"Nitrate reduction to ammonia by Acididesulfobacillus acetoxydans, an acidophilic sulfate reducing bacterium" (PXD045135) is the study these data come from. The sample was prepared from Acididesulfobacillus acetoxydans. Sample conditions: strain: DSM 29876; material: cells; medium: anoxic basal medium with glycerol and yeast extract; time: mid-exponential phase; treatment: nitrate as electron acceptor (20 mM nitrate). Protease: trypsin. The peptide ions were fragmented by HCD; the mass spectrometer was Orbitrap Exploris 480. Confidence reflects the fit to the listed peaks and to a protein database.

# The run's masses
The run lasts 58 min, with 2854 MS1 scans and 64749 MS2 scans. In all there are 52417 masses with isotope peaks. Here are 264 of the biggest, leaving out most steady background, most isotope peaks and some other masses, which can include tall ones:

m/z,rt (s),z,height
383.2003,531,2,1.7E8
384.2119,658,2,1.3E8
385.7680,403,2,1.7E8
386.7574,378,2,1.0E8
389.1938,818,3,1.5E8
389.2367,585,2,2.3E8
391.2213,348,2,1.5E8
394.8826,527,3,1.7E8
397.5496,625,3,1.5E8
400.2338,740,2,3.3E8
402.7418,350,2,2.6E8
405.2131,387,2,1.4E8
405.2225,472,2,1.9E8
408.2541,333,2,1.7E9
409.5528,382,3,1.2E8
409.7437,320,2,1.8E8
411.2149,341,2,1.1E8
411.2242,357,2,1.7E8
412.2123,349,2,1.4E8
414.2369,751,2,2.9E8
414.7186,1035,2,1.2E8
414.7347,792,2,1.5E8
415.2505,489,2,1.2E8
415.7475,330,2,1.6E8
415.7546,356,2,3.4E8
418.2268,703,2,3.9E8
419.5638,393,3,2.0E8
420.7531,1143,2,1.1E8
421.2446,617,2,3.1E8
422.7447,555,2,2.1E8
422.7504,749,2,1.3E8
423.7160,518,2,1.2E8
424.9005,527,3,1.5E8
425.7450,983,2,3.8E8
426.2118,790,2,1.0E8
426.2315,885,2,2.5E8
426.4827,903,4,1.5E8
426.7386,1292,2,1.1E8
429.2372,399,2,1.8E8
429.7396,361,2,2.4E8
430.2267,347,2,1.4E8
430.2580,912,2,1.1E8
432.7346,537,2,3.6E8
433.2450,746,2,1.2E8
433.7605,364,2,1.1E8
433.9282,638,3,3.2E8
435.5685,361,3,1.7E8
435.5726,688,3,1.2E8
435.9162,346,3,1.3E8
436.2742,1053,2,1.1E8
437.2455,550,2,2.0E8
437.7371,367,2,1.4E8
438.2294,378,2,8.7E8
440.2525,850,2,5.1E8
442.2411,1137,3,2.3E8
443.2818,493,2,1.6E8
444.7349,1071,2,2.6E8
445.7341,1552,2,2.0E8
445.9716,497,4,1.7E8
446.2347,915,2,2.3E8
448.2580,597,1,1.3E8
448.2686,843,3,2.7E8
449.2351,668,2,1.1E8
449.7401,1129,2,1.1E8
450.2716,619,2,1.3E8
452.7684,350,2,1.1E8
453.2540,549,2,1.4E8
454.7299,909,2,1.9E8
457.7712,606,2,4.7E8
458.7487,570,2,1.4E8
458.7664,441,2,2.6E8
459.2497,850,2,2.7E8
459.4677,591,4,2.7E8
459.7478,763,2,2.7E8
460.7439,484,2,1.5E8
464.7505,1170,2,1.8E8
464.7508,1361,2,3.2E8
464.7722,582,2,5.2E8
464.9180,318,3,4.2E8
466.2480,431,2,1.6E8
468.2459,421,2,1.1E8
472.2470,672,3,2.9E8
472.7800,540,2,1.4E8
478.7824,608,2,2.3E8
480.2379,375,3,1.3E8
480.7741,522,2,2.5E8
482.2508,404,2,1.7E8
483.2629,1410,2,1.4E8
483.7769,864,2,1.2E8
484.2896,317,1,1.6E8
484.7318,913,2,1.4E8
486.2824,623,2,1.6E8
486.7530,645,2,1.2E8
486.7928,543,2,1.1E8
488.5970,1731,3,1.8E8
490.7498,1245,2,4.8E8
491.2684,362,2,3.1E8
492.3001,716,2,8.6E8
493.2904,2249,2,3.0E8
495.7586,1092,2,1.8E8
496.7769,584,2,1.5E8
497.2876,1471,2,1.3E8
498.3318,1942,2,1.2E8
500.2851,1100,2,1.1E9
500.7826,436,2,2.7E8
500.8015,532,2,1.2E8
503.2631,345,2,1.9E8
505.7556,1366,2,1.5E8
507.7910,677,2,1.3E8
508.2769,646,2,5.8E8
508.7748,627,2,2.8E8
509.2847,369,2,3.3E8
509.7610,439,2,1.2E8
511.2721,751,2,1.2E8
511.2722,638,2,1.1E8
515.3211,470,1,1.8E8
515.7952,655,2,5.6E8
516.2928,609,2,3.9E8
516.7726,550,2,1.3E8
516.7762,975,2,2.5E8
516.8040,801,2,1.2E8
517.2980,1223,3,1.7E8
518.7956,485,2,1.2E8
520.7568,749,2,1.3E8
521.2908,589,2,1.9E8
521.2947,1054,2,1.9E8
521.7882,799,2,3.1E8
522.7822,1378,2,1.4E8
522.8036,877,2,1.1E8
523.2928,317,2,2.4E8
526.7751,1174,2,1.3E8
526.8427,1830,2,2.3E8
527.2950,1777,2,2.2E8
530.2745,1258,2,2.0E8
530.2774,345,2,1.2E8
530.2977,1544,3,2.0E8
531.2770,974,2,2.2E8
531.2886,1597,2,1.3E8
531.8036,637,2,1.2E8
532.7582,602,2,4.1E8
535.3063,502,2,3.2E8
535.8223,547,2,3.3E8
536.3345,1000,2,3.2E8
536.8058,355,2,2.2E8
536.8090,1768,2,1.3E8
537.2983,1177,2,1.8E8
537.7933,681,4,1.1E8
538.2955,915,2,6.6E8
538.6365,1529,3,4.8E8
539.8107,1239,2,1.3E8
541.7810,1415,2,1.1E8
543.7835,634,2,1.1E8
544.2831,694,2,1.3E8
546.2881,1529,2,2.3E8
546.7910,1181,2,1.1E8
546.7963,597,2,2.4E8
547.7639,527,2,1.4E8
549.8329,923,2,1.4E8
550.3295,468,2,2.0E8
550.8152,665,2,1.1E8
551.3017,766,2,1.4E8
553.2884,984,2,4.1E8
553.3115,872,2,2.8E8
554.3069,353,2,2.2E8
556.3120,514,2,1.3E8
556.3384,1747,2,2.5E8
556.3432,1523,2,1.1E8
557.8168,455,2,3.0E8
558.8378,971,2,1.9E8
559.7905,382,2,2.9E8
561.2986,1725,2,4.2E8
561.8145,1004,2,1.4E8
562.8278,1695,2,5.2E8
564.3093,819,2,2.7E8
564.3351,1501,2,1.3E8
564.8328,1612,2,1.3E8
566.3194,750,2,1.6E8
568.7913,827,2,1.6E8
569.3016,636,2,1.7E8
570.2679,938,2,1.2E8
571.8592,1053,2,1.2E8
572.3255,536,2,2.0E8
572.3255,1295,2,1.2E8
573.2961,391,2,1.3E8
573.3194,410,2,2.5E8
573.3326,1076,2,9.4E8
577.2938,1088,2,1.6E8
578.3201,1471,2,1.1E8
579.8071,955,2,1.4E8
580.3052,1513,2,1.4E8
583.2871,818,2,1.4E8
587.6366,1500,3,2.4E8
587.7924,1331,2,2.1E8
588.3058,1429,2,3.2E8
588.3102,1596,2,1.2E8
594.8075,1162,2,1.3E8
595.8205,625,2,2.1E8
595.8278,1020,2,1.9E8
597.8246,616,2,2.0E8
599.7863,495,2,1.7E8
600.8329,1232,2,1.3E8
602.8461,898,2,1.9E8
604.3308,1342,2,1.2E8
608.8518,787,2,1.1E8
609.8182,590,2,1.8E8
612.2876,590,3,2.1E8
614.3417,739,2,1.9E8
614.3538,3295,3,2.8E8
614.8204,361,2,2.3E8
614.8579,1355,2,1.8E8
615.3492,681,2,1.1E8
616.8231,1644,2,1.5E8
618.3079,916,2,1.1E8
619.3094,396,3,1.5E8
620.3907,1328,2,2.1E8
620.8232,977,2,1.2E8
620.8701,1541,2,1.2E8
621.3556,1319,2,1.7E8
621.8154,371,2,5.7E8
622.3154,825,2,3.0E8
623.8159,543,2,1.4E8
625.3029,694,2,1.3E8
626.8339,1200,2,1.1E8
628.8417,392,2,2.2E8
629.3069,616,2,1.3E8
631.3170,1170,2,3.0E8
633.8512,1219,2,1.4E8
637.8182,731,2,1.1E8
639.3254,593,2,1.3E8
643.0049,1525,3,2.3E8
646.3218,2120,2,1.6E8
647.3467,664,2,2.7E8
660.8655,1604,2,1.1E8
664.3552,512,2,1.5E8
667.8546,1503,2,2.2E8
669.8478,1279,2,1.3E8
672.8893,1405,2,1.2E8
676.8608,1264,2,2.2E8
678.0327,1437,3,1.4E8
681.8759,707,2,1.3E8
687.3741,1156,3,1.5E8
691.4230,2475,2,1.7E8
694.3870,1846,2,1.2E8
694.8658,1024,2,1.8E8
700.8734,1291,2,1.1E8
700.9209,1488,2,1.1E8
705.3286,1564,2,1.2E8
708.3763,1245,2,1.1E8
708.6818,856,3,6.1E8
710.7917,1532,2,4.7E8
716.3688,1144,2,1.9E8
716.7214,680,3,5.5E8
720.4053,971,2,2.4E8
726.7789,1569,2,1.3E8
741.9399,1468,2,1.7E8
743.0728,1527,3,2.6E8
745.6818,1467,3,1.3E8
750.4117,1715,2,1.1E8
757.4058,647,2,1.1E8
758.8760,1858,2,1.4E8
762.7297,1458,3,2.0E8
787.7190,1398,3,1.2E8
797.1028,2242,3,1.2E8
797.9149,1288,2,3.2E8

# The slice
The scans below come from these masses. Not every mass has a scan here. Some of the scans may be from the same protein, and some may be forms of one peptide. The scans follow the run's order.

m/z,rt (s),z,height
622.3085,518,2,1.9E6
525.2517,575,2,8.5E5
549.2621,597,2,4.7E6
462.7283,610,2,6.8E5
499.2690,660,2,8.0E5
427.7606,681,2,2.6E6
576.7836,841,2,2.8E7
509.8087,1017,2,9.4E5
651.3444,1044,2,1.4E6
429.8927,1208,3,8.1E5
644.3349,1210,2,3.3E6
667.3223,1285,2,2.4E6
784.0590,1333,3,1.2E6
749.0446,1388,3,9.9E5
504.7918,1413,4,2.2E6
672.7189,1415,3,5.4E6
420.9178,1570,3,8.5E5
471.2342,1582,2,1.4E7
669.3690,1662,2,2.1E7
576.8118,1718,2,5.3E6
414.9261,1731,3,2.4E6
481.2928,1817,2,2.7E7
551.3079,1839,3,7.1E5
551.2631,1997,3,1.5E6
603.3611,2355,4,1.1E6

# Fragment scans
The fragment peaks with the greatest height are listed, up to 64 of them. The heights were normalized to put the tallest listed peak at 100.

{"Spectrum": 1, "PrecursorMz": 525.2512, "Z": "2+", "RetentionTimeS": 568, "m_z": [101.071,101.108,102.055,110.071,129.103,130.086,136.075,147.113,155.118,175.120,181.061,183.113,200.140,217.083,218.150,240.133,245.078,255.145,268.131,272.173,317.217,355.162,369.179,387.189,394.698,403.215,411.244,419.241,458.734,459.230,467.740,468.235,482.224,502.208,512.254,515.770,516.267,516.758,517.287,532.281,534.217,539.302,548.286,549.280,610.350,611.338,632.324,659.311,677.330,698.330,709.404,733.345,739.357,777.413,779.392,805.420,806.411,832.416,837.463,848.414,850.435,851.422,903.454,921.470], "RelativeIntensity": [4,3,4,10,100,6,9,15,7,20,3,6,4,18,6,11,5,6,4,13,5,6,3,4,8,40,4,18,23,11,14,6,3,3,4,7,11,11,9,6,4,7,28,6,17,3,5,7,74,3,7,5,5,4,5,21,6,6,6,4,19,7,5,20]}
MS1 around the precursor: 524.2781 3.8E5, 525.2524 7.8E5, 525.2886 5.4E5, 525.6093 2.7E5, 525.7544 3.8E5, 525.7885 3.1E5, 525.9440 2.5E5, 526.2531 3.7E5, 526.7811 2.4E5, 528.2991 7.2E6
Candidates:
1) DEKEEFPR [99%]
Protein: Acyl-CoA dehydrogenase (DEACI_1119, A0A8S0XAY4)
Peak identities: 101.108: imm(K), 102.055: imm(E), 175.120: y1, 217.083: a2, 245.078: b2, 255.145: y2-NH3, 272.173: y2, 355.162: b3-H2O, 369.179: internal-EKE-H2O, 387.189: internal-EKE, 394.698: y6-NH3²⁺, 403.215: y6²⁺, 419.241: y3, 458.734: y7-H2O²⁺, 467.740: y7²⁺, 548.286: y4, 659.311: y5-H2O, 677.330: y5, 805.420: y6
Another precursor seems to contribute: KAAFDAEVAK (2+, m/z 525.29): 147.113: y1, 200.140: b2, 218.150: y2, 317.217: y3, 632.324: y6, 779.392: y7, 850.435: y8, 903.454: b9, 921.470: y9

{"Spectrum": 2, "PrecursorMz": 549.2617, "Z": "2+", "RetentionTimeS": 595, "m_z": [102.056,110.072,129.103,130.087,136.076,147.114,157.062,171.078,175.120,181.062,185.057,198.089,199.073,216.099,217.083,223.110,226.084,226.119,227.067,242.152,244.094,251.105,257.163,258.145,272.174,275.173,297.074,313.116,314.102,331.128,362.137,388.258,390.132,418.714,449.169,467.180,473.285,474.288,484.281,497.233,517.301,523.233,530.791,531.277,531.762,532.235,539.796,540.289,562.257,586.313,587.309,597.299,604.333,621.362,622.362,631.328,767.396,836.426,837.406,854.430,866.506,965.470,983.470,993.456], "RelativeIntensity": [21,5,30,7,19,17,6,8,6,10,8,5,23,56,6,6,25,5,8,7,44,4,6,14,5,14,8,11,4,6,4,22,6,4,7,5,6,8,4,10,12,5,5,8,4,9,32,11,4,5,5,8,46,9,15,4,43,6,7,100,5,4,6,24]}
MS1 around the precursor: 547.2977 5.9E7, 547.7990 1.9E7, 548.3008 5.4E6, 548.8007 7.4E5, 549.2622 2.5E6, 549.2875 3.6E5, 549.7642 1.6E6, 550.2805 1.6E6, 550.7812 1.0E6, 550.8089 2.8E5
Candidates:
1) NESYSELQK [99%]
Protein: HD/PDEase domain protein (DEACI_0302, A0A8S0XAC0)
Peak identities: 102.056: imm(E), 129.103: y1-H2O, 130.087: y1-NH3, 136.076: imm(Y), 147.114: y1, 199.073: internal-ES-H2O, 216.099: a2, 217.083: internal-ES, 223.110: internal-SY-CO, 226.084: b2-H2O, 227.067: b2-NH3, 242.152: internal-LQ, 244.094: b2, 251.105: internal-SY, 257.163: y2-H2O, 258.145: y2-NH3, 275.173: y2, 313.116: b3-H2O, 314.102: b3-NH3, 331.128: b3, 388.258: y3, 418.714: y7-H2O²⁺, 467.180: internal-ESYS, 517.301: y4, 587.309: y5-NH3, 604.333: y5, 767.396: y6, 836.426: y7-H2O, 837.406: y7-NH3, 854.430: y7, 965.470: y8-H2O, 983.470: y8

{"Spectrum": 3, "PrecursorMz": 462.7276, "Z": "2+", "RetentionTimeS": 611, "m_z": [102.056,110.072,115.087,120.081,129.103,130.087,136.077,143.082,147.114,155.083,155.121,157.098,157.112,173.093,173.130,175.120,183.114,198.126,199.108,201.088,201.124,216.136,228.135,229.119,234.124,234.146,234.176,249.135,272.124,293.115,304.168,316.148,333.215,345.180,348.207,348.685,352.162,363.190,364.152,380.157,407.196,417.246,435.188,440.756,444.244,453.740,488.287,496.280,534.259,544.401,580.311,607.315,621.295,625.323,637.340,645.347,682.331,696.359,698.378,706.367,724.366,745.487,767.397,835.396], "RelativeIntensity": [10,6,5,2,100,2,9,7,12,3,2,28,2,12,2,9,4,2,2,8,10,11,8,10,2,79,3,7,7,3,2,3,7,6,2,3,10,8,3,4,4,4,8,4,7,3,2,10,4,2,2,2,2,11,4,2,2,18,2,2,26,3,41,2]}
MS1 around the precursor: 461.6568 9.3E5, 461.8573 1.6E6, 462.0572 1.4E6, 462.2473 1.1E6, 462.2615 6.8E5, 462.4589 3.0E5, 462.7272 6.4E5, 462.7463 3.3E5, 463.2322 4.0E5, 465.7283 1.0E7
Candidates:
1) AESGYLER [90%]
Protein: Chromosome partition protein Smc (smc, A0A8S0WHI2)
Peak identities: 102.056: imm(E), 136.077: imm(Y), 173.093: a2, 175.120: y1, 201.088: b2, 417.246: y3, 580.311: y4, 621.295: b6, 637.340: y5, 724.366: y6, 835.396: y7-H2O
Another precursor seems to contribute: GVAAEYVSK (2+, m/z 462.25): 147.114: y1, 157.098: b2, 228.135: b3, 234.146: y2, 333.215: y3, 496.280: y4, 625.323: y5, 696.359: y6, 767.397: y7

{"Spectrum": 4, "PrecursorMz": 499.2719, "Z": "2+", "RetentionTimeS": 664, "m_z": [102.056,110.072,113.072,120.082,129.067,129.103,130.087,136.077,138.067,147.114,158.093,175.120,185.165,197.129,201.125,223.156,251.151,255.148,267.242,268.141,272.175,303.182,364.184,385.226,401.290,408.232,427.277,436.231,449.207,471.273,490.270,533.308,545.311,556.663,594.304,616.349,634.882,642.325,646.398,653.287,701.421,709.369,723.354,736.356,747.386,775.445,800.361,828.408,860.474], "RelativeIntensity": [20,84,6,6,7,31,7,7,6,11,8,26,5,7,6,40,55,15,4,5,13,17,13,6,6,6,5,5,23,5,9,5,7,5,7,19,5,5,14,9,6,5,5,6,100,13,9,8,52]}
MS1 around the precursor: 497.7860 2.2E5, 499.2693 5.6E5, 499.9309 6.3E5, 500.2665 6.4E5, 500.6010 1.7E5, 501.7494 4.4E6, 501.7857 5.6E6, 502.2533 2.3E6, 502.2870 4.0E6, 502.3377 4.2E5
Candidates:
1) HLMALEQR [99%]
Protein: Chromosome partition protein Smc (smc, A0A8S0WHI2)
Peak identities: 102.056: imm(E), 110.072: imm(H), 158.093: y1-NH3, 175.120: y1, 223.156: a2, 251.151: b2, 303.182: y2, 364.184: b3-H2O, 490.270: precursor-H2O²⁺, 545.311: y4, 616.349: y5, 747.386: y6, 860.474: y7
Another precursor seems to contribute: HQGISAEELERTK (3+, m/z 499.93): 147.114: y1, 436.231: b4, 533.308: y4, 594.304: b6, 646.398: y5, 723.354: b7

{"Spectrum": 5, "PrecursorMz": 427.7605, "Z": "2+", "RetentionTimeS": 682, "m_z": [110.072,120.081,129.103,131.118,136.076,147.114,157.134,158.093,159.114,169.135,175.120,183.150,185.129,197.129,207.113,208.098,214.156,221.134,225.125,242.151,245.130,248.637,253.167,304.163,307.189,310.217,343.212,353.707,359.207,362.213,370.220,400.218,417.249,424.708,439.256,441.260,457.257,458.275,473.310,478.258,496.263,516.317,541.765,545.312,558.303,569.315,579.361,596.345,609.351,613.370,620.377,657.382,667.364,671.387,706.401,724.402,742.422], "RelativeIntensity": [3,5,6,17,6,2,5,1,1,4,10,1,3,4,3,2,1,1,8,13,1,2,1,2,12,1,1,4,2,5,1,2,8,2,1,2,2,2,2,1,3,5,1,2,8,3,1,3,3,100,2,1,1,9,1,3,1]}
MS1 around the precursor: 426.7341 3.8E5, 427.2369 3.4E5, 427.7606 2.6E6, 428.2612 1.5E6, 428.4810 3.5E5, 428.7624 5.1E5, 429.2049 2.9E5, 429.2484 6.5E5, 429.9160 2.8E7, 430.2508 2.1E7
Candidates:
1) IQPVIER [99%]
Protein: histidine kinase (DEACI_0176, A0A8S0Y4C4)
Peak identities: 158.093: y1-NH3, 169.135: internal-PV-CO, 175.120: y1, 197.129: internal-PV, 214.156: a2, 225.125: b2-NH3, 242.151: b2, 304.163: y2, 307.189: y5²⁺, 310.217: internal-PVI, 362.213: y6-H2O²⁺, 400.218: y3-NH3, 417.249: y3, 439.256: internal-PVIE, 516.317: y4, 596.345: y5-NH3, 613.370: y5, 724.402: y6-NH3

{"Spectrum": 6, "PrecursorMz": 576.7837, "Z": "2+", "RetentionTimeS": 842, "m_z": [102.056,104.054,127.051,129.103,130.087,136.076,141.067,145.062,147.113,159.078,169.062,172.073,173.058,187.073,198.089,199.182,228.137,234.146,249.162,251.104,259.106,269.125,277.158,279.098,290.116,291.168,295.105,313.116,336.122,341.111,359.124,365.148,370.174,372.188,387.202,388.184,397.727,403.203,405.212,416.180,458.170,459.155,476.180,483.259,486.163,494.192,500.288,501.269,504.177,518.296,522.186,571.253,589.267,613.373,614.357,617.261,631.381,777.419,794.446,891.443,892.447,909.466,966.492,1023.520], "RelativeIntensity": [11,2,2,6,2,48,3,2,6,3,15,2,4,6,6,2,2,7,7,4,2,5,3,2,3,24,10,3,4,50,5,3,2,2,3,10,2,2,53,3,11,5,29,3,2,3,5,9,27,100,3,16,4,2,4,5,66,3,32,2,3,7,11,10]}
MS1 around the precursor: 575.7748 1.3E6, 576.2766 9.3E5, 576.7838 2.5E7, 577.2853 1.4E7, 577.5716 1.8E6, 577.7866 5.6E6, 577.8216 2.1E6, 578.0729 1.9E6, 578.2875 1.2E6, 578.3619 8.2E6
Candidates:
1) EGGDYIINGSK [99%]
Protein: Acyl-CoA dehydrogenase (DEACI_1119, A0A8S0XAY4)
Peak identities: 102.056: a1, 127.051: internal-GS-H2O, 129.103: y1-H2O, 130.087: y1-NH3, 136.076: imm(Y), 145.062: internal-GS, 147.113: y1, 159.078: a2, 169.062: b2-H2O, 172.073: internal-NG, 173.058: internal-GD, 187.073: b2, 228.137: internal-IN, 234.146: y2, 249.162: internal-YI-CO, 251.104: internal-DY-CO, 259.106: internal-NGS, 277.158: internal-YI, 279.098: internal-DY, 291.168: y3, 336.122: internal-GDY, 341.111: b4-H2O, 359.124: b4, 372.188: internal-INGS, 387.202: y4-H2O, 388.184: y4-NH3, 397.727: y7²⁺, 405.212: y4, 494.192: a5, 500.288: y5-H2O, 501.269: y5-NH3, 504.177: b5-H2O, 518.296: y5, 522.186: b5, 613.373: y6-H2O, 614.357: y6-NH3, 617.261: b6-H2O, 631.381: y6, 777.419: y7-NH3, 794.446: y7, 892.447: y8-NH3, 909.466: y8, 966.492: y9, 1023.520: y10

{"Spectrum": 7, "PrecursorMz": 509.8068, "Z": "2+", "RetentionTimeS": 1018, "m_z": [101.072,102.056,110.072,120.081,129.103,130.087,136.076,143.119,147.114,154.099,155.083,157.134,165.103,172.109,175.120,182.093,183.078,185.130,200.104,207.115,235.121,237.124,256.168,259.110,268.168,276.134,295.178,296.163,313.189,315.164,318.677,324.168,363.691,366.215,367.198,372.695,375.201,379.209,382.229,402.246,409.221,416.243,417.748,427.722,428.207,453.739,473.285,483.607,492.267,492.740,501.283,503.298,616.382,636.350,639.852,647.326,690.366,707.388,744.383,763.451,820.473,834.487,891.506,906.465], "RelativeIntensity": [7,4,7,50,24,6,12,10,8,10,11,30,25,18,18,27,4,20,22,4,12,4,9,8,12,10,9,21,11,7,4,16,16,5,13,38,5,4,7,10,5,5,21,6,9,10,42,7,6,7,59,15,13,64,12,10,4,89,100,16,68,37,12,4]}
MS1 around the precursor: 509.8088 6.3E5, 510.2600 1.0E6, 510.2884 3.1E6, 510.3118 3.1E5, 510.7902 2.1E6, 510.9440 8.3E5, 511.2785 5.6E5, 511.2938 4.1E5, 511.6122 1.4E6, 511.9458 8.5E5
Candidates:
1) AIAFLKAER [99%]
Protein: Chromosome partition protein Smc (smc, A0A8S0WHI2)
Peak identities: 102.056: imm(E), 120.081: imm(F), 157.134: a2, 175.120: y1, 185.130: b2, 256.168: b3, 375.201: y3, 382.229: y6²⁺, 417.748: y7²⁺, 503.298: y4, 616.382: y5, 763.451: y6, 834.487: y7

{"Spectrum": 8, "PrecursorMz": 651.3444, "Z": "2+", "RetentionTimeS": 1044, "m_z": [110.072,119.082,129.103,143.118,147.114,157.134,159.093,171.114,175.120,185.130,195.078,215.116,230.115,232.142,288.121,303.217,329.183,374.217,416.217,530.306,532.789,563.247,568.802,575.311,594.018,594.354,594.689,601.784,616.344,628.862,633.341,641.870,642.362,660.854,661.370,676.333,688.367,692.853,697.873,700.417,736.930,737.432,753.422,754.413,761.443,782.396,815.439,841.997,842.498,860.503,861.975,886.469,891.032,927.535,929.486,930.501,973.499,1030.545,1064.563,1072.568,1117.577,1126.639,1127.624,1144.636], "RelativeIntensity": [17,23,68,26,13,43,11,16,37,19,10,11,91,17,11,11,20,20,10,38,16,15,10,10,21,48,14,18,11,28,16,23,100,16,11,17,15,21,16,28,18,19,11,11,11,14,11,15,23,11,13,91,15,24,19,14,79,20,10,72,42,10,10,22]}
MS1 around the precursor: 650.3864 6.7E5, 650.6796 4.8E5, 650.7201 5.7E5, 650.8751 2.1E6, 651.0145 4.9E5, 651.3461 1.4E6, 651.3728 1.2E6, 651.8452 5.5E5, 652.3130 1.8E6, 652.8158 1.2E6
Candidates:
1) TQVSPILSEDGR [99%]
Protein: histidine kinase (DEACI_0176, A0A8S0Y4C4)
Peak identities: 175.120: y1, 215.116: y2-NH3, 230.115: b2, 232.142: y2, 329.183: b3, 416.217: b4, 563.247: y5, 676.333: y6, 886.469: y8, 973.499: y9, 1072.568: y10

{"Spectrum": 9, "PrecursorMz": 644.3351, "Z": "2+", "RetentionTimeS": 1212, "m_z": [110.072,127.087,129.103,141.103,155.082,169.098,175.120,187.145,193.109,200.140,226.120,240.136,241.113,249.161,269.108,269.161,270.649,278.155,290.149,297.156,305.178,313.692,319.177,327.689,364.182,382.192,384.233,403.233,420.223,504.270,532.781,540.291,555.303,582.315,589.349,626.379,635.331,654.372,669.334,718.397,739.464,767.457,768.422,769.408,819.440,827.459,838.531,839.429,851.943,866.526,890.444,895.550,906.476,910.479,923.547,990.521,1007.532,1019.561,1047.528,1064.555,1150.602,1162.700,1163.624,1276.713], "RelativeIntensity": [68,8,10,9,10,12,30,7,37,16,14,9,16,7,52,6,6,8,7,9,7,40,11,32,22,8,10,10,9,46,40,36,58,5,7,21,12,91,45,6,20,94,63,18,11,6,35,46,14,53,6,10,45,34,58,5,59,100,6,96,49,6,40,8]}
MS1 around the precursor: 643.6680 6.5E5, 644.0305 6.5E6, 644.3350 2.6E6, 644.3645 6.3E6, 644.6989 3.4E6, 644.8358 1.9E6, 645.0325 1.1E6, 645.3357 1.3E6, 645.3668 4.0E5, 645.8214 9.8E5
Candidates:
1) HMLSTEAVMLR [99%]
Protein: HD/PDEase domain protein (DEACI_0302, A0A8S0XAC0)
Peak identities: 110.072: imm(H), 175.120: y1, 241.113: a2, 269.108: b2, 364.182: b3-H2O, 382.192: b3, 589.349: y5, 635.331: precursor-H2O²⁺, 718.397: y6, 819.440: y7, 906.476: y8, 1019.561: y9, 1150.602: y10
Another precursor seems to contribute: IRGNNVLVGPAAVEHLDR (3+, m/z 644.03): 290.149: y2, 403.233: y3, 540.291: y4, 555.303: b5, 654.372: b6, 669.334: y5, 767.457: b7, 866.526: b8, 910.479: y8, 923.547: b9, 1007.532: y9, 1064.555: y10, 1163.624: y11, 1276.713: y12

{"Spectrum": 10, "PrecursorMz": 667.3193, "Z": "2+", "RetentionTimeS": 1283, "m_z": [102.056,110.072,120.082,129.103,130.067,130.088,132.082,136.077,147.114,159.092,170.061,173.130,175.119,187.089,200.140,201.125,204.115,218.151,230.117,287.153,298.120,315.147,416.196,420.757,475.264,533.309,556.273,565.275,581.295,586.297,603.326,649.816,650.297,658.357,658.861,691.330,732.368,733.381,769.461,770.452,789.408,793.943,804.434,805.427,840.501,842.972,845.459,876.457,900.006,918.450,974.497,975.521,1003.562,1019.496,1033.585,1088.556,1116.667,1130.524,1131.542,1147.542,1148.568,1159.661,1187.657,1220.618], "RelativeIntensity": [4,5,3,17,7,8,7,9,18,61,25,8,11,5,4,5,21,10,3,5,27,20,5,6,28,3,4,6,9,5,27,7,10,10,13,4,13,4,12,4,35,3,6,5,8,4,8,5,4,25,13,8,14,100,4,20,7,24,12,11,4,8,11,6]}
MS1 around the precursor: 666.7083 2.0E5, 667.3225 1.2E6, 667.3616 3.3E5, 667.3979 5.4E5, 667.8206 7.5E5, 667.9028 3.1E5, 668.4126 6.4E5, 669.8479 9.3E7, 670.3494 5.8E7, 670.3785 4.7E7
Candidates:
1) WQTEWQGGSVR [99%]
Protein: Chromosome partition protein Smc (smc, A0A8S0WHI2)
Peak identities: 102.056: imm(E), 159.092: imm(W), 175.119: y1, 230.117: internal-QT, 287.153: a2, 298.120: b2-NH3, 315.147: b2, 416.196: b3, 475.264: y5, 565.275: y10-H2O²⁺, 586.297: y6-NH3, 603.326: y6, 789.408: y7, 918.450: y8, 1019.496: y9, 1130.524: y10-NH3, 1147.542: y10

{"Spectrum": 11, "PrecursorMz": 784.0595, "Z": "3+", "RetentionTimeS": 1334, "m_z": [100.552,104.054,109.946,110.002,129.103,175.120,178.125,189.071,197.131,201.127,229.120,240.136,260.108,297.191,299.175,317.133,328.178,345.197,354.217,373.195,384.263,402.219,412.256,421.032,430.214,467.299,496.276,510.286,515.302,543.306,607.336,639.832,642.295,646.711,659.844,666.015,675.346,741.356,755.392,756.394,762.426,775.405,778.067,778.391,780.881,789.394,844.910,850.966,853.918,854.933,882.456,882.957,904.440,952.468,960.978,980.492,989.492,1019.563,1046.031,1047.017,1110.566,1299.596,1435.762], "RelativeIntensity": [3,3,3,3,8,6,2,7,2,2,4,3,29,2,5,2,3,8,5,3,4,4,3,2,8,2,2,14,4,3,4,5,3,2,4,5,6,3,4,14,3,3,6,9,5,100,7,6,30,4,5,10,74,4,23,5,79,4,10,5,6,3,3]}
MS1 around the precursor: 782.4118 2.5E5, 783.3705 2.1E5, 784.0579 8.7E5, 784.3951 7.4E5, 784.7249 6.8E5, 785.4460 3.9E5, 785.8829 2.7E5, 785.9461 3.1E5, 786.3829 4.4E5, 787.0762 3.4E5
Candidates:
1) MGALGLTEPMAGSDASGTRTTAVR [90%]
Protein: Acyl-CoA dehydrogenase (DEACI_1119, A0A8S0XAY4)
Peak identities: 104.054: imm(M), 175.120: y1, 189.071: b2, 260.108: b3, 299.175: internal-GALG, 345.197: a4, 373.195: b4, 402.219: a5, 430.214: b5, 510.286: y10²⁺, 515.302: a6, 543.306: b6, 639.832: y13²⁺, 675.346: y14²⁺, 778.067: precursor-H2O³⁺, 778.391: precursor-NH3³⁺, 780.881: y16-NH3²⁺, 789.394: y16²⁺, 844.910: y17-H2O²⁺, 853.918: y17²⁺, 904.440: y18²⁺, 952.468: y19-NH3²⁺, 960.978: y19²⁺, 980.492: y20-H2O²⁺, 989.492: y20²⁺, 1019.563: y10, 1046.031: y21²⁺

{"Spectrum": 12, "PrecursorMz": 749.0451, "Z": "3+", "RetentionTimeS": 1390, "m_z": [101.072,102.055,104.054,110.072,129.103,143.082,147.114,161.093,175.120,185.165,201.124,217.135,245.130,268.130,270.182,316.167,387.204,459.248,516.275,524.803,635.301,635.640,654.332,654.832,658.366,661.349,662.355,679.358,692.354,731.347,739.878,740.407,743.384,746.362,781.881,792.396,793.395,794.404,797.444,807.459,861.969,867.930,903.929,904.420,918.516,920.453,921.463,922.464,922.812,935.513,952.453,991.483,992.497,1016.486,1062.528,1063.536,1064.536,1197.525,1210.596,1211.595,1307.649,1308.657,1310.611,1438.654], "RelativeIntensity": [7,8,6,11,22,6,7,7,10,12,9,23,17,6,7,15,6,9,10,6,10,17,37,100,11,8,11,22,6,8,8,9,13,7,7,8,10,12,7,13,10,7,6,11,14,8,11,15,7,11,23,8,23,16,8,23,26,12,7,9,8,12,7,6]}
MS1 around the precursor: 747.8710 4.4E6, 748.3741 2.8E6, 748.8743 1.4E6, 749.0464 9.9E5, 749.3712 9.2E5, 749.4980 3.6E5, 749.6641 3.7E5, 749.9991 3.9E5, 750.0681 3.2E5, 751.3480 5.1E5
Candidates:
1) MLSRNESYSELQKYVQNR [90%]
Protein: HD/PDEase domain protein (DEACI_0302, A0A8S0XAC0)
Peak identities: 101.072: imm(Q), 102.055: imm(E), 104.054: imm(M), 175.120: y1, 217.135: a2, 245.130: b2, 524.803: y8²⁺, 679.358: y5, 731.347: b6, 807.459: y6, 935.513: y7, 992.497: y16-NH3²⁺, 1197.525: b10, 1310.611: b11, 1438.654: b12

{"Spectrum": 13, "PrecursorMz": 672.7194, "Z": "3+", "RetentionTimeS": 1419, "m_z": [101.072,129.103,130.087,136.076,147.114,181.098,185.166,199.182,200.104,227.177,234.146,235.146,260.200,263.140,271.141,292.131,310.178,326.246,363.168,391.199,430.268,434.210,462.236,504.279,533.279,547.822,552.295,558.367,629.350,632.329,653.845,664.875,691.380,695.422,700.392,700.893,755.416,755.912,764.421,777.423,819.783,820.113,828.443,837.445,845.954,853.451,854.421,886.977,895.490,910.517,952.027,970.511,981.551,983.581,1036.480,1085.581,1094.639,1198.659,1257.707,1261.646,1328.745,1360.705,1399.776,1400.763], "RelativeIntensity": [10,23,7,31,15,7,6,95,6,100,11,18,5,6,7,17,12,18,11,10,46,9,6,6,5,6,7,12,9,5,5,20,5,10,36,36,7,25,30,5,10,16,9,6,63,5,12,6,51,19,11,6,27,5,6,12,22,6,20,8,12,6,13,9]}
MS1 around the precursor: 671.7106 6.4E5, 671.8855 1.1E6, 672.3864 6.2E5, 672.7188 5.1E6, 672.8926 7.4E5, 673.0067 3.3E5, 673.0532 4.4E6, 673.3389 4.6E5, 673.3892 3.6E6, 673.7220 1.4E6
Candidates:
1) LLVYQAAYLASQHKPVSK [99%]
Protein: Acyl-CoA dehydrogenase (DEACI_1119, A0A8S0XAY4)
Peak identities: 101.072: imm(Q), 129.103: y1-H2O, 130.087: y1-NH3, 136.076: imm(Y), 147.114: y1, 199.182: a2, 200.104: internal-QA, 227.177: b2, 234.146: y2, 235.146: internal-VY-CO, 263.140: internal-VY, 271.141: internal-QAA, 292.131: internal-YQ, 326.246: b3, 363.168: internal-YQA, 391.199: internal-VYQ, 430.268: y4, 462.236: internal-VYQA, 547.822: y10²⁺, 558.367: y5, 629.350: y11²⁺, 664.875: y12²⁺, 691.380: y13-H2O²⁺, 695.422: y6, 700.392: y13²⁺, 700.893: y13²⁺ isotope, 755.416: y14-H2O²⁺, 755.912: y14-NH3²⁺, 764.421: y14²⁺, 837.445: y15-NH3²⁺, 845.954: y15²⁺, 886.977: y16-NH3²⁺, 895.490: y16²⁺, 910.517: y8, 952.027: y17²⁺, 981.551: y9, 1094.639: y10, 1257.707: y11, 1328.745: y12, 1399.776: y13

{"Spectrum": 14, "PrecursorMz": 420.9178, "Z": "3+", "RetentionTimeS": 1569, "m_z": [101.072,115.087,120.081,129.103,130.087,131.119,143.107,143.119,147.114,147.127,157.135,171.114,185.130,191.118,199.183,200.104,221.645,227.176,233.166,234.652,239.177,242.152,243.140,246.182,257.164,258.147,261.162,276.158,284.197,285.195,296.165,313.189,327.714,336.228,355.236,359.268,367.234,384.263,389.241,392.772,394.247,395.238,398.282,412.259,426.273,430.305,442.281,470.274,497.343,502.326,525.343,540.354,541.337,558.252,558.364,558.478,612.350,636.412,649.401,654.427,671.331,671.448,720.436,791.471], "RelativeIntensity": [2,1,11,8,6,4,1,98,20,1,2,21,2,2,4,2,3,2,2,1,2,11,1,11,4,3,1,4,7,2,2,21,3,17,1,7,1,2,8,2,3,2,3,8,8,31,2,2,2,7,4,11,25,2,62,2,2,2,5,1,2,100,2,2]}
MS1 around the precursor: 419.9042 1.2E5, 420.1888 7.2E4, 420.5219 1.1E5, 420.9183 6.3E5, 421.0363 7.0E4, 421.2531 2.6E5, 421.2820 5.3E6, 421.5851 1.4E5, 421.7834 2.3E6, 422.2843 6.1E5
Candidates:
1) GNKGIAAFILEK [90%]
Protein: Acyl-CoA dehydrogenase (DEACI_1119, A0A8S0XAY4)
Peak identities: 120.081: imm(F), 129.103: y1-H2O, 130.087: y1-NH3, 147.114: y1, 258.147: y2-H2O, 276.158: y2, 389.241: y3, 442.281: a5, 470.274: b5, 502.326: y4, 612.350: b7, 649.401: y5, 720.436: y6, 791.471: y7
Another precursor seems to contribute: GLIQALVK (2+, m/z 421.28): 171.114: b2, 246.182: y2, 284.197: b3, 359.268: y3, 412.259: b4, 430.305: y4, 558.364: y5, 671.448: y6

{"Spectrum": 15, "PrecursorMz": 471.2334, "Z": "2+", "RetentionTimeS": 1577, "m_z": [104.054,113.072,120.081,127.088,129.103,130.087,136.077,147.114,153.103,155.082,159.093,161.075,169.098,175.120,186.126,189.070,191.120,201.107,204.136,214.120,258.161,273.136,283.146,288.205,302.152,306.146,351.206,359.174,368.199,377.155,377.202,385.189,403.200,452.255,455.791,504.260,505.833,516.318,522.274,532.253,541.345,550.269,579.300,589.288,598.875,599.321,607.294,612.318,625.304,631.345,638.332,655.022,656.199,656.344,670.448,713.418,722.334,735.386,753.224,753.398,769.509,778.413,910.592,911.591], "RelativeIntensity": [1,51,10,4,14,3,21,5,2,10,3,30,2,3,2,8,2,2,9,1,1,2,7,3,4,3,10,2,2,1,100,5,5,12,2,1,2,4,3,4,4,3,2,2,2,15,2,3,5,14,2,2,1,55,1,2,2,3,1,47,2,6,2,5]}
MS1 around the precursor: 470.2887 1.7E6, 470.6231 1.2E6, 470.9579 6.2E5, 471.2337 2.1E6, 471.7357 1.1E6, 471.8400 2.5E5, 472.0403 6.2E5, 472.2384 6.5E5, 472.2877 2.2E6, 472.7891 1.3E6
Candidates:
1) GMPGFTFGK [99%]
Protein: Acyl-CoA dehydrogenase (DEACI_1119, A0A8S0XAY4)
Peak identities: 104.054: imm(M), 120.081: imm(F), 127.088: internal-PG-CO, 129.103: y1-H2O, 130.087: y1-NH3, 147.114: y1, 155.082: internal-PG, 161.075: a2, 186.126: y2-H2O, 189.070: b2, 204.136: y2, 302.152: internal-PGF, 306.146: internal-GFT, 351.206: y3, 368.199: y7-H2O²⁺, 377.202: y7²⁺, 403.200: internal-PGFT, 452.255: y4, 550.269: internal-PGFTF, 599.321: y5, 607.294: internal-PGFTFG, 638.332: y6-H2O, 656.344: y6, 735.386: y7-H2O, 753.398: y7

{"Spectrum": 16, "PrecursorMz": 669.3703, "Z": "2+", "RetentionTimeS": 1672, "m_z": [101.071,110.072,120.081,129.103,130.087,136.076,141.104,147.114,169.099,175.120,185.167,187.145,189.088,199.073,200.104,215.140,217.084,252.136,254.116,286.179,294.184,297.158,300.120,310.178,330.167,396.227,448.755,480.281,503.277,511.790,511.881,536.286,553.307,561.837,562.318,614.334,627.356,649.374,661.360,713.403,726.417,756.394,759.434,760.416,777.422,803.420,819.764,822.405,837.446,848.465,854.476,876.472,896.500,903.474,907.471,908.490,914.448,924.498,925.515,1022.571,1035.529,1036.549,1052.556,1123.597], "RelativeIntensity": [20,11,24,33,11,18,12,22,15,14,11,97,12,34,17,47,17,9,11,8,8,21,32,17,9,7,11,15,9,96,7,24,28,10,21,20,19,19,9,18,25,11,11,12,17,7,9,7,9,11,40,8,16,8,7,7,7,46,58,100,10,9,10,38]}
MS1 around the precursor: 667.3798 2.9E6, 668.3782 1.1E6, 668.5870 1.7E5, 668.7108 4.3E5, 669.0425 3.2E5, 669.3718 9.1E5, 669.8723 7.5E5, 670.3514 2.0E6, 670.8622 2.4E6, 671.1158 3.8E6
Candidates:
1) TLAQFQINQFK [99%]
Protein: Acyl-CoA dehydrogenase (DEACI_1119, A0A8S0XAY4)
Peak identities: 101.071: imm(Q), 120.081: imm(F), 129.103: y1-H2O, 130.087: y1-NH3, 147.114: y1, 187.145: a2, 215.140: b2, 286.179: b3, 294.184: y2, 396.227: b4-H2O, 536.286: y4, 649.374: y5, 760.416: y6-NH3, 777.422: y6, 907.471: y7-NH3, 924.498: y7, 1035.529: y8-NH3, 1052.556: y8, 1123.597: y9
Another precursor seems to contribute: DTTPAQVFAVYK (2+, m/z 670.35): 217.084: b2, 310.178: y2, 480.281: y4, 627.356: y5, 925.515: y8, 1022.571: y9

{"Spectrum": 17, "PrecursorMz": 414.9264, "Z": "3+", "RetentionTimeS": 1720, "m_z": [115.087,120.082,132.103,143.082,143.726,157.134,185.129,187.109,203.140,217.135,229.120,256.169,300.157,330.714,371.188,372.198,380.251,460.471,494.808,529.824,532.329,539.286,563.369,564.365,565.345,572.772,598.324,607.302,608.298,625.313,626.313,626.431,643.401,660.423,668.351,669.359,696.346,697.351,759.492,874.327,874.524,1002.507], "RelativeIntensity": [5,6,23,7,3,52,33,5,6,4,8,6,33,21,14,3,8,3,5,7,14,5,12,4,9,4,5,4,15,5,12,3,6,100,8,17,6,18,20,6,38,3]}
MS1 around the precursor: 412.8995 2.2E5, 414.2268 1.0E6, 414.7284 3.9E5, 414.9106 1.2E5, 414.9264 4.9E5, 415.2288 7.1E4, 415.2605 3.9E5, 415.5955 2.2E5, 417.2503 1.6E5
Candidates:
1) LAAIDVPFLRK [99%]
Protein: HD/PDEase domain protein (DEACI_0302, A0A8S0XAC0)
Peak identities: 115.087: internal-AA-CO, 120.082: imm(F), 143.082: internal-AA, 157.134: a2, 185.129: b2, 229.120: internal-ID, 256.169: b3, 300.157: internal-AID, 330.714: y5²⁺, 380.251: y6²⁺, 529.824: y9²⁺, 563.369: y4, 565.345: y10²⁺, 643.401: y5-NH3, 660.423: y5, 759.492: y6, 874.524: y7

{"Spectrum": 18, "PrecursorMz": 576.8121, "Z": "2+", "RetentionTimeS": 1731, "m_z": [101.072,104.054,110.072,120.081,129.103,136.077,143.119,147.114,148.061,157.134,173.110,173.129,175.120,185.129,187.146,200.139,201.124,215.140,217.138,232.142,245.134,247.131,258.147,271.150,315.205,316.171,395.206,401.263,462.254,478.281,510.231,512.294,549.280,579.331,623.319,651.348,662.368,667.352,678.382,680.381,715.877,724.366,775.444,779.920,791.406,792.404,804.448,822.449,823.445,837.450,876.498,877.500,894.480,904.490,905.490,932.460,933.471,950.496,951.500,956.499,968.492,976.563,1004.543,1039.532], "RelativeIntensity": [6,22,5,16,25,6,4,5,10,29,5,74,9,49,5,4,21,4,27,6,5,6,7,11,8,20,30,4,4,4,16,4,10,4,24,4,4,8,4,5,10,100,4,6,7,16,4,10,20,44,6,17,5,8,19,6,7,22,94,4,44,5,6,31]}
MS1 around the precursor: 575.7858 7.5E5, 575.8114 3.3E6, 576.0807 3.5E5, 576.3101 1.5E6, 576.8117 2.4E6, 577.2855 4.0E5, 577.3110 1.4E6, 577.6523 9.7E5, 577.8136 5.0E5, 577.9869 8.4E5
Candidates:
1) IAMITLDYGR [99%]
Protein: Acyl-CoA dehydrogenase (DEACI_1119, A0A8S0XAY4)
Peak identities: 104.054: imm(M), 136.077: imm(Y), 157.134: a2, 175.120: y1, 185.129: b2, 187.146: internal-IT-CO, 215.140: internal-IT, 217.138: internal-MI-CO, 232.142: y2, 245.134: internal-MI, 316.171: b3, 395.206: y3, 510.231: y4, 512.294: b5-H2O, 623.319: y5, 724.366: y6, 837.450: y7, 968.492: y8, 1039.532: y9

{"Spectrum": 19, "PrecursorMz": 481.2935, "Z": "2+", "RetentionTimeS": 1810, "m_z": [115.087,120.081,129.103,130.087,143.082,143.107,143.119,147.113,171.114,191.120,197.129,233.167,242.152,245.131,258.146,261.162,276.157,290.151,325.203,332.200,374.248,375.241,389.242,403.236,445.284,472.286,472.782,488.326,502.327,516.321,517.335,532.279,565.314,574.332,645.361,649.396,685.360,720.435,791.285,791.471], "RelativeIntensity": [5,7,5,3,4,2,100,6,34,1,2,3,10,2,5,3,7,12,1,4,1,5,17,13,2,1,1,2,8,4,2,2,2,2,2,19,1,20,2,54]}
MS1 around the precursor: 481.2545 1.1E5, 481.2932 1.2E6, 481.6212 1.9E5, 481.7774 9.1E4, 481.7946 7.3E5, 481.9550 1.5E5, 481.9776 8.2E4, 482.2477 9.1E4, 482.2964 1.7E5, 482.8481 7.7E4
Compared with scan 14, the neutral mass is about 299.16 Da lighter. The peaks in common include that scan's y1, y2, y3, y4, y5, y6 and y7. Moved by the same mass: that scan's b5 to 171.114 (b2 here).
Candidates:
1) GIAAFILEK [99%]
Protein: Acyl-CoA dehydrogenase (DEACI_1119, A0A8S0XAY4)
Peak identities: 115.087: internal-AA-CO, 120.081: imm(F), 129.103: y1-H2O, 130.087: y1-NH3, 143.082: internal-AA, 143.119: a2, 147.113: y1, 171.114: b2, 233.167: internal-FI-CO, 242.152: b3, 258.146: y2-H2O, 261.162: internal-FI, 276.157: y2, 290.151: internal-AAF, 325.203: y5²⁺, 332.200: internal-AFI, 374.248: internal-FIL, 389.242: y3, 403.236: internal-IAAF, 445.284: internal-AFIL, 472.286: precursor-H2O²⁺, 472.782: precursor-NH3²⁺, 502.327: y4, 649.396: y5, 720.435: y6, 791.471: y7

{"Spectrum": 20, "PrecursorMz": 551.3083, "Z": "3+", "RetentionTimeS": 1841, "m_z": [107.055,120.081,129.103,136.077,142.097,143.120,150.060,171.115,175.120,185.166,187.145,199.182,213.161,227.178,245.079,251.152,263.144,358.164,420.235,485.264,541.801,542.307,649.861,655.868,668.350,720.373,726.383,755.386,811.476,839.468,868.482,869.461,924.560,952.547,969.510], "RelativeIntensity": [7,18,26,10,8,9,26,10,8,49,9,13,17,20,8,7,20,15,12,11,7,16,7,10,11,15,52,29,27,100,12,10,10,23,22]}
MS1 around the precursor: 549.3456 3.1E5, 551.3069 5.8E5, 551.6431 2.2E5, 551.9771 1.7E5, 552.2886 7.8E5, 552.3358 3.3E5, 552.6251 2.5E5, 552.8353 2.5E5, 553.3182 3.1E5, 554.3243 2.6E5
Candidates:
1) LVEDLLTLSHIENR [99%]
Protein: histidine kinase (DEACI_0176, A0A8S0Y4C4)
Peak identities: 175.120: y1, 185.166: a2, 213.161: b2, 358.164: internal-EDL, 485.264: y8²⁺, 541.801: y9²⁺, 655.868: y11²⁺, 668.350: y5, 720.373: y12²⁺, 755.386: y6, 969.510: y8

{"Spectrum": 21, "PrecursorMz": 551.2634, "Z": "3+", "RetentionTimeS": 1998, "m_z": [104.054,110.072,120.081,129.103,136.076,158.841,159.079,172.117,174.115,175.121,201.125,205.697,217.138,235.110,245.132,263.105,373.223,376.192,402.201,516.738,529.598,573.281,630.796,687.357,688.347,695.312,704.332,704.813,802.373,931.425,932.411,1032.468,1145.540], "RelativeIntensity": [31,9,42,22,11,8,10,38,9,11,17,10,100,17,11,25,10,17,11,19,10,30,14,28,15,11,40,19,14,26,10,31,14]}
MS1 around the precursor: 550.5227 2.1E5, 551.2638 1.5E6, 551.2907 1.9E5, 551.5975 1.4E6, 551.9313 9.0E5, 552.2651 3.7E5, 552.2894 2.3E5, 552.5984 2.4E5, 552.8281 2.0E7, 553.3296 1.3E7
Candidates:
1) MIFDLTEDHIMMR [99%]
Protein: Acyl-CoA dehydrogenase (DEACI_1119, A0A8S0XAY4)
Peak identities: 104.054: imm(M), 110.072: imm(H), 120.081: imm(F), 175.121: y1, 217.138: a2, 235.110: internal-FD-CO, 245.132: b2, 263.105: internal-FD, 376.192: internal-IFD, 516.738: y8²⁺, 573.281: y9²⁺, 630.796: y10²⁺, 687.357: y5, 695.312: y11-H2O²⁺, 704.332: y11²⁺, 802.373: y6, 931.425: y7, 1032.468: y8, 1145.540: y9

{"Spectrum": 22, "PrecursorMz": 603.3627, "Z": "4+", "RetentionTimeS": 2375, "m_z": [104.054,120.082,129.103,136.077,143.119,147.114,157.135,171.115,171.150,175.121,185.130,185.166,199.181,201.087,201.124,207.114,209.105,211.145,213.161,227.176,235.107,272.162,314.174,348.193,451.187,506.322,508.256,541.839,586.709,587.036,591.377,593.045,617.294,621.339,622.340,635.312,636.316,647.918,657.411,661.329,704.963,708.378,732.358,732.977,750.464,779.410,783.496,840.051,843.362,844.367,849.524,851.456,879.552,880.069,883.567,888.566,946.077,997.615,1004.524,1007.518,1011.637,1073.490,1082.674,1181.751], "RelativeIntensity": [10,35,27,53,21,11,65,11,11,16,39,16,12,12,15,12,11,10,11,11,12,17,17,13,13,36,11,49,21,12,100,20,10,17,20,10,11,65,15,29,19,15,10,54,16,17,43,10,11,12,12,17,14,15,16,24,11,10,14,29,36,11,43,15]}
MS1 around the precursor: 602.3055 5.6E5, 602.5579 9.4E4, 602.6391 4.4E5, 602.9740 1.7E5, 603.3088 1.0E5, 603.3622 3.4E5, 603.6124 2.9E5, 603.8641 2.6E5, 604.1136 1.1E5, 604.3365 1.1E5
Candidates:
1) ALYATDPLTGLIVAGALIRPEKK [99%]
Protein: HD/PDEase domain protein (DEACI_0302, A0A8S0XAC0)
Peak identities: 129.103: y1-H2O, 136.077: imm(Y), 143.119: internal-GL-CO, 147.114: y1, 157.135: a2, 171.115: internal-GL, 185.130: b2, 185.166: internal-IV-CO, 199.181: internal-LI-CO, 207.114: internal-YA-CO, 211.145: internal-PL, 213.161: internal-IV, 227.176: internal-LI, 235.107: internal-YA, 272.162: internal-LTG, 348.193: b3, 451.187: internal-YATD, 506.322: y9²⁺, 541.839: y10²⁺, 591.377: y11²⁺, 617.294: b6-H2O, 635.312: b6, 647.918: y12²⁺, 657.411: y5, 732.358: b7, 732.977: y14²⁺, 783.496: y15²⁺, 879.552: y17-H2O²⁺, 883.567: y7, 888.566: y17²⁺, 946.077: y18²⁺, 1011.637: y9, 1082.674: y10, 1181.751: y11

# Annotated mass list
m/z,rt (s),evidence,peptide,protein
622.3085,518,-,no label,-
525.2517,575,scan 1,DEKEEFPR,Acyl-CoA dehydrogenase (A0A8S0XAY4)
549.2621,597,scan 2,NESYSELQK,HD/PDEase domain protein (A0A8S0XAC0)
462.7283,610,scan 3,AESGYLER,smc
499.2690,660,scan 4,HLMALEQR,smc
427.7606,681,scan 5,IQPVIER,histidine kinase (A0A8S0Y4C4)
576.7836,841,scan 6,EGGDYIINGSK,Acyl-CoA dehydrogenase (A0A8S0XAY4)
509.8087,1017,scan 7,AIAFLKAER,smc
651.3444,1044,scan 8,TQVSPILSEDGR,histidine kinase (A0A8S0Y4C4)
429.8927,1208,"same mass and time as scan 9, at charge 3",HMLSTEAVMLR,HD/PDEase domain protein (A0A8S0XAC0)
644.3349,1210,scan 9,HMLSTEAVMLR,HD/PDEase domain protein (A0A8S0XAC0)
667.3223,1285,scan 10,WQTEWQGGSVR,smc
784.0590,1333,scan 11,MGALGLTEPMAGSDASGTRTTAVR,Acyl-CoA dehydrogenase (A0A8S0XAY4)
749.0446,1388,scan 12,MLSRNESYSELQKYVQNR,HD/PDEase domain protein (A0A8S0XAC0)
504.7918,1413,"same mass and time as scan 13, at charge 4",LLVYQAAYLASQHKPVSK,Acyl-CoA dehydrogenase (A0A8S0XAY4)
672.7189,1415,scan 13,LLVYQAAYLASQHKPVSK,Acyl-CoA dehydrogenase (A0A8S0XAY4)
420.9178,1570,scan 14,GNKGIAAFILEK,Acyl-CoA dehydrogenase (A0A8S0XAY4)
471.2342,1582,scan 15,GMPGFTFGK,Acyl-CoA dehydrogenase (A0A8S0XAY4)
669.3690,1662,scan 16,TLAQFQINQFK,Acyl-CoA dehydrogenase (A0A8S0XAY4)
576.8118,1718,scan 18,IAMITLDYGR,Acyl-CoA dehydrogenase (A0A8S0XAY4)
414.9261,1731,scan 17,LAAIDVPFLRK,HD/PDEase domain protein (A0A8S0XAC0)
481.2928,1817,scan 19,GIAAFILEK,Acyl-CoA dehydrogenase (A0A8S0XAY4)
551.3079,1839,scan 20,LVEDLLTLSHIENR,histidine kinase (A0A8S0Y4C4)
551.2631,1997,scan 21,MIFDLTEDHIMMR,Acyl-CoA dehydrogenase (A0A8S0XAY4)
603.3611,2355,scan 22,ALYATDPLTGLIVAGALIRPEKK,HD/PDEase domain protein (A0A8S0XAC0)

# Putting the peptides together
- Scans 1, 6, 11, 13, 14, 15, 16, 18, 19 and 21: 10 peptides of Acyl-CoA dehydrogenase (DEACI_1119, A0A8S0XAY4). These scans cover residues 1-13, 32-39, 120-154, 177-197, 234-243, 274-284 and 297-314 of its 380 residues.
- Scans 2, 9, 12, 17 and 22: 5 peptides of HD/PDEase domain protein (DEACI_0302, A0A8S0XAC0). These scans cover residues 1-18, 23-33 and 105-138 of its 184 residues.
- Scans 3, 4, 7 and 10: 4 peptides of Chromosome partition protein Smc (smc, A0A8S0WHI2). These scans cover residues 428-435, 573-581, 926-933 and 944-954 of its 1197 residues.
- Scans 5, 8 and 20: 3 peptides of histidine kinase (DEACI_0176, A0A8S0Y4C4). These scans cover residues 197-208, 282-295 and 313-319 of its 452 residues.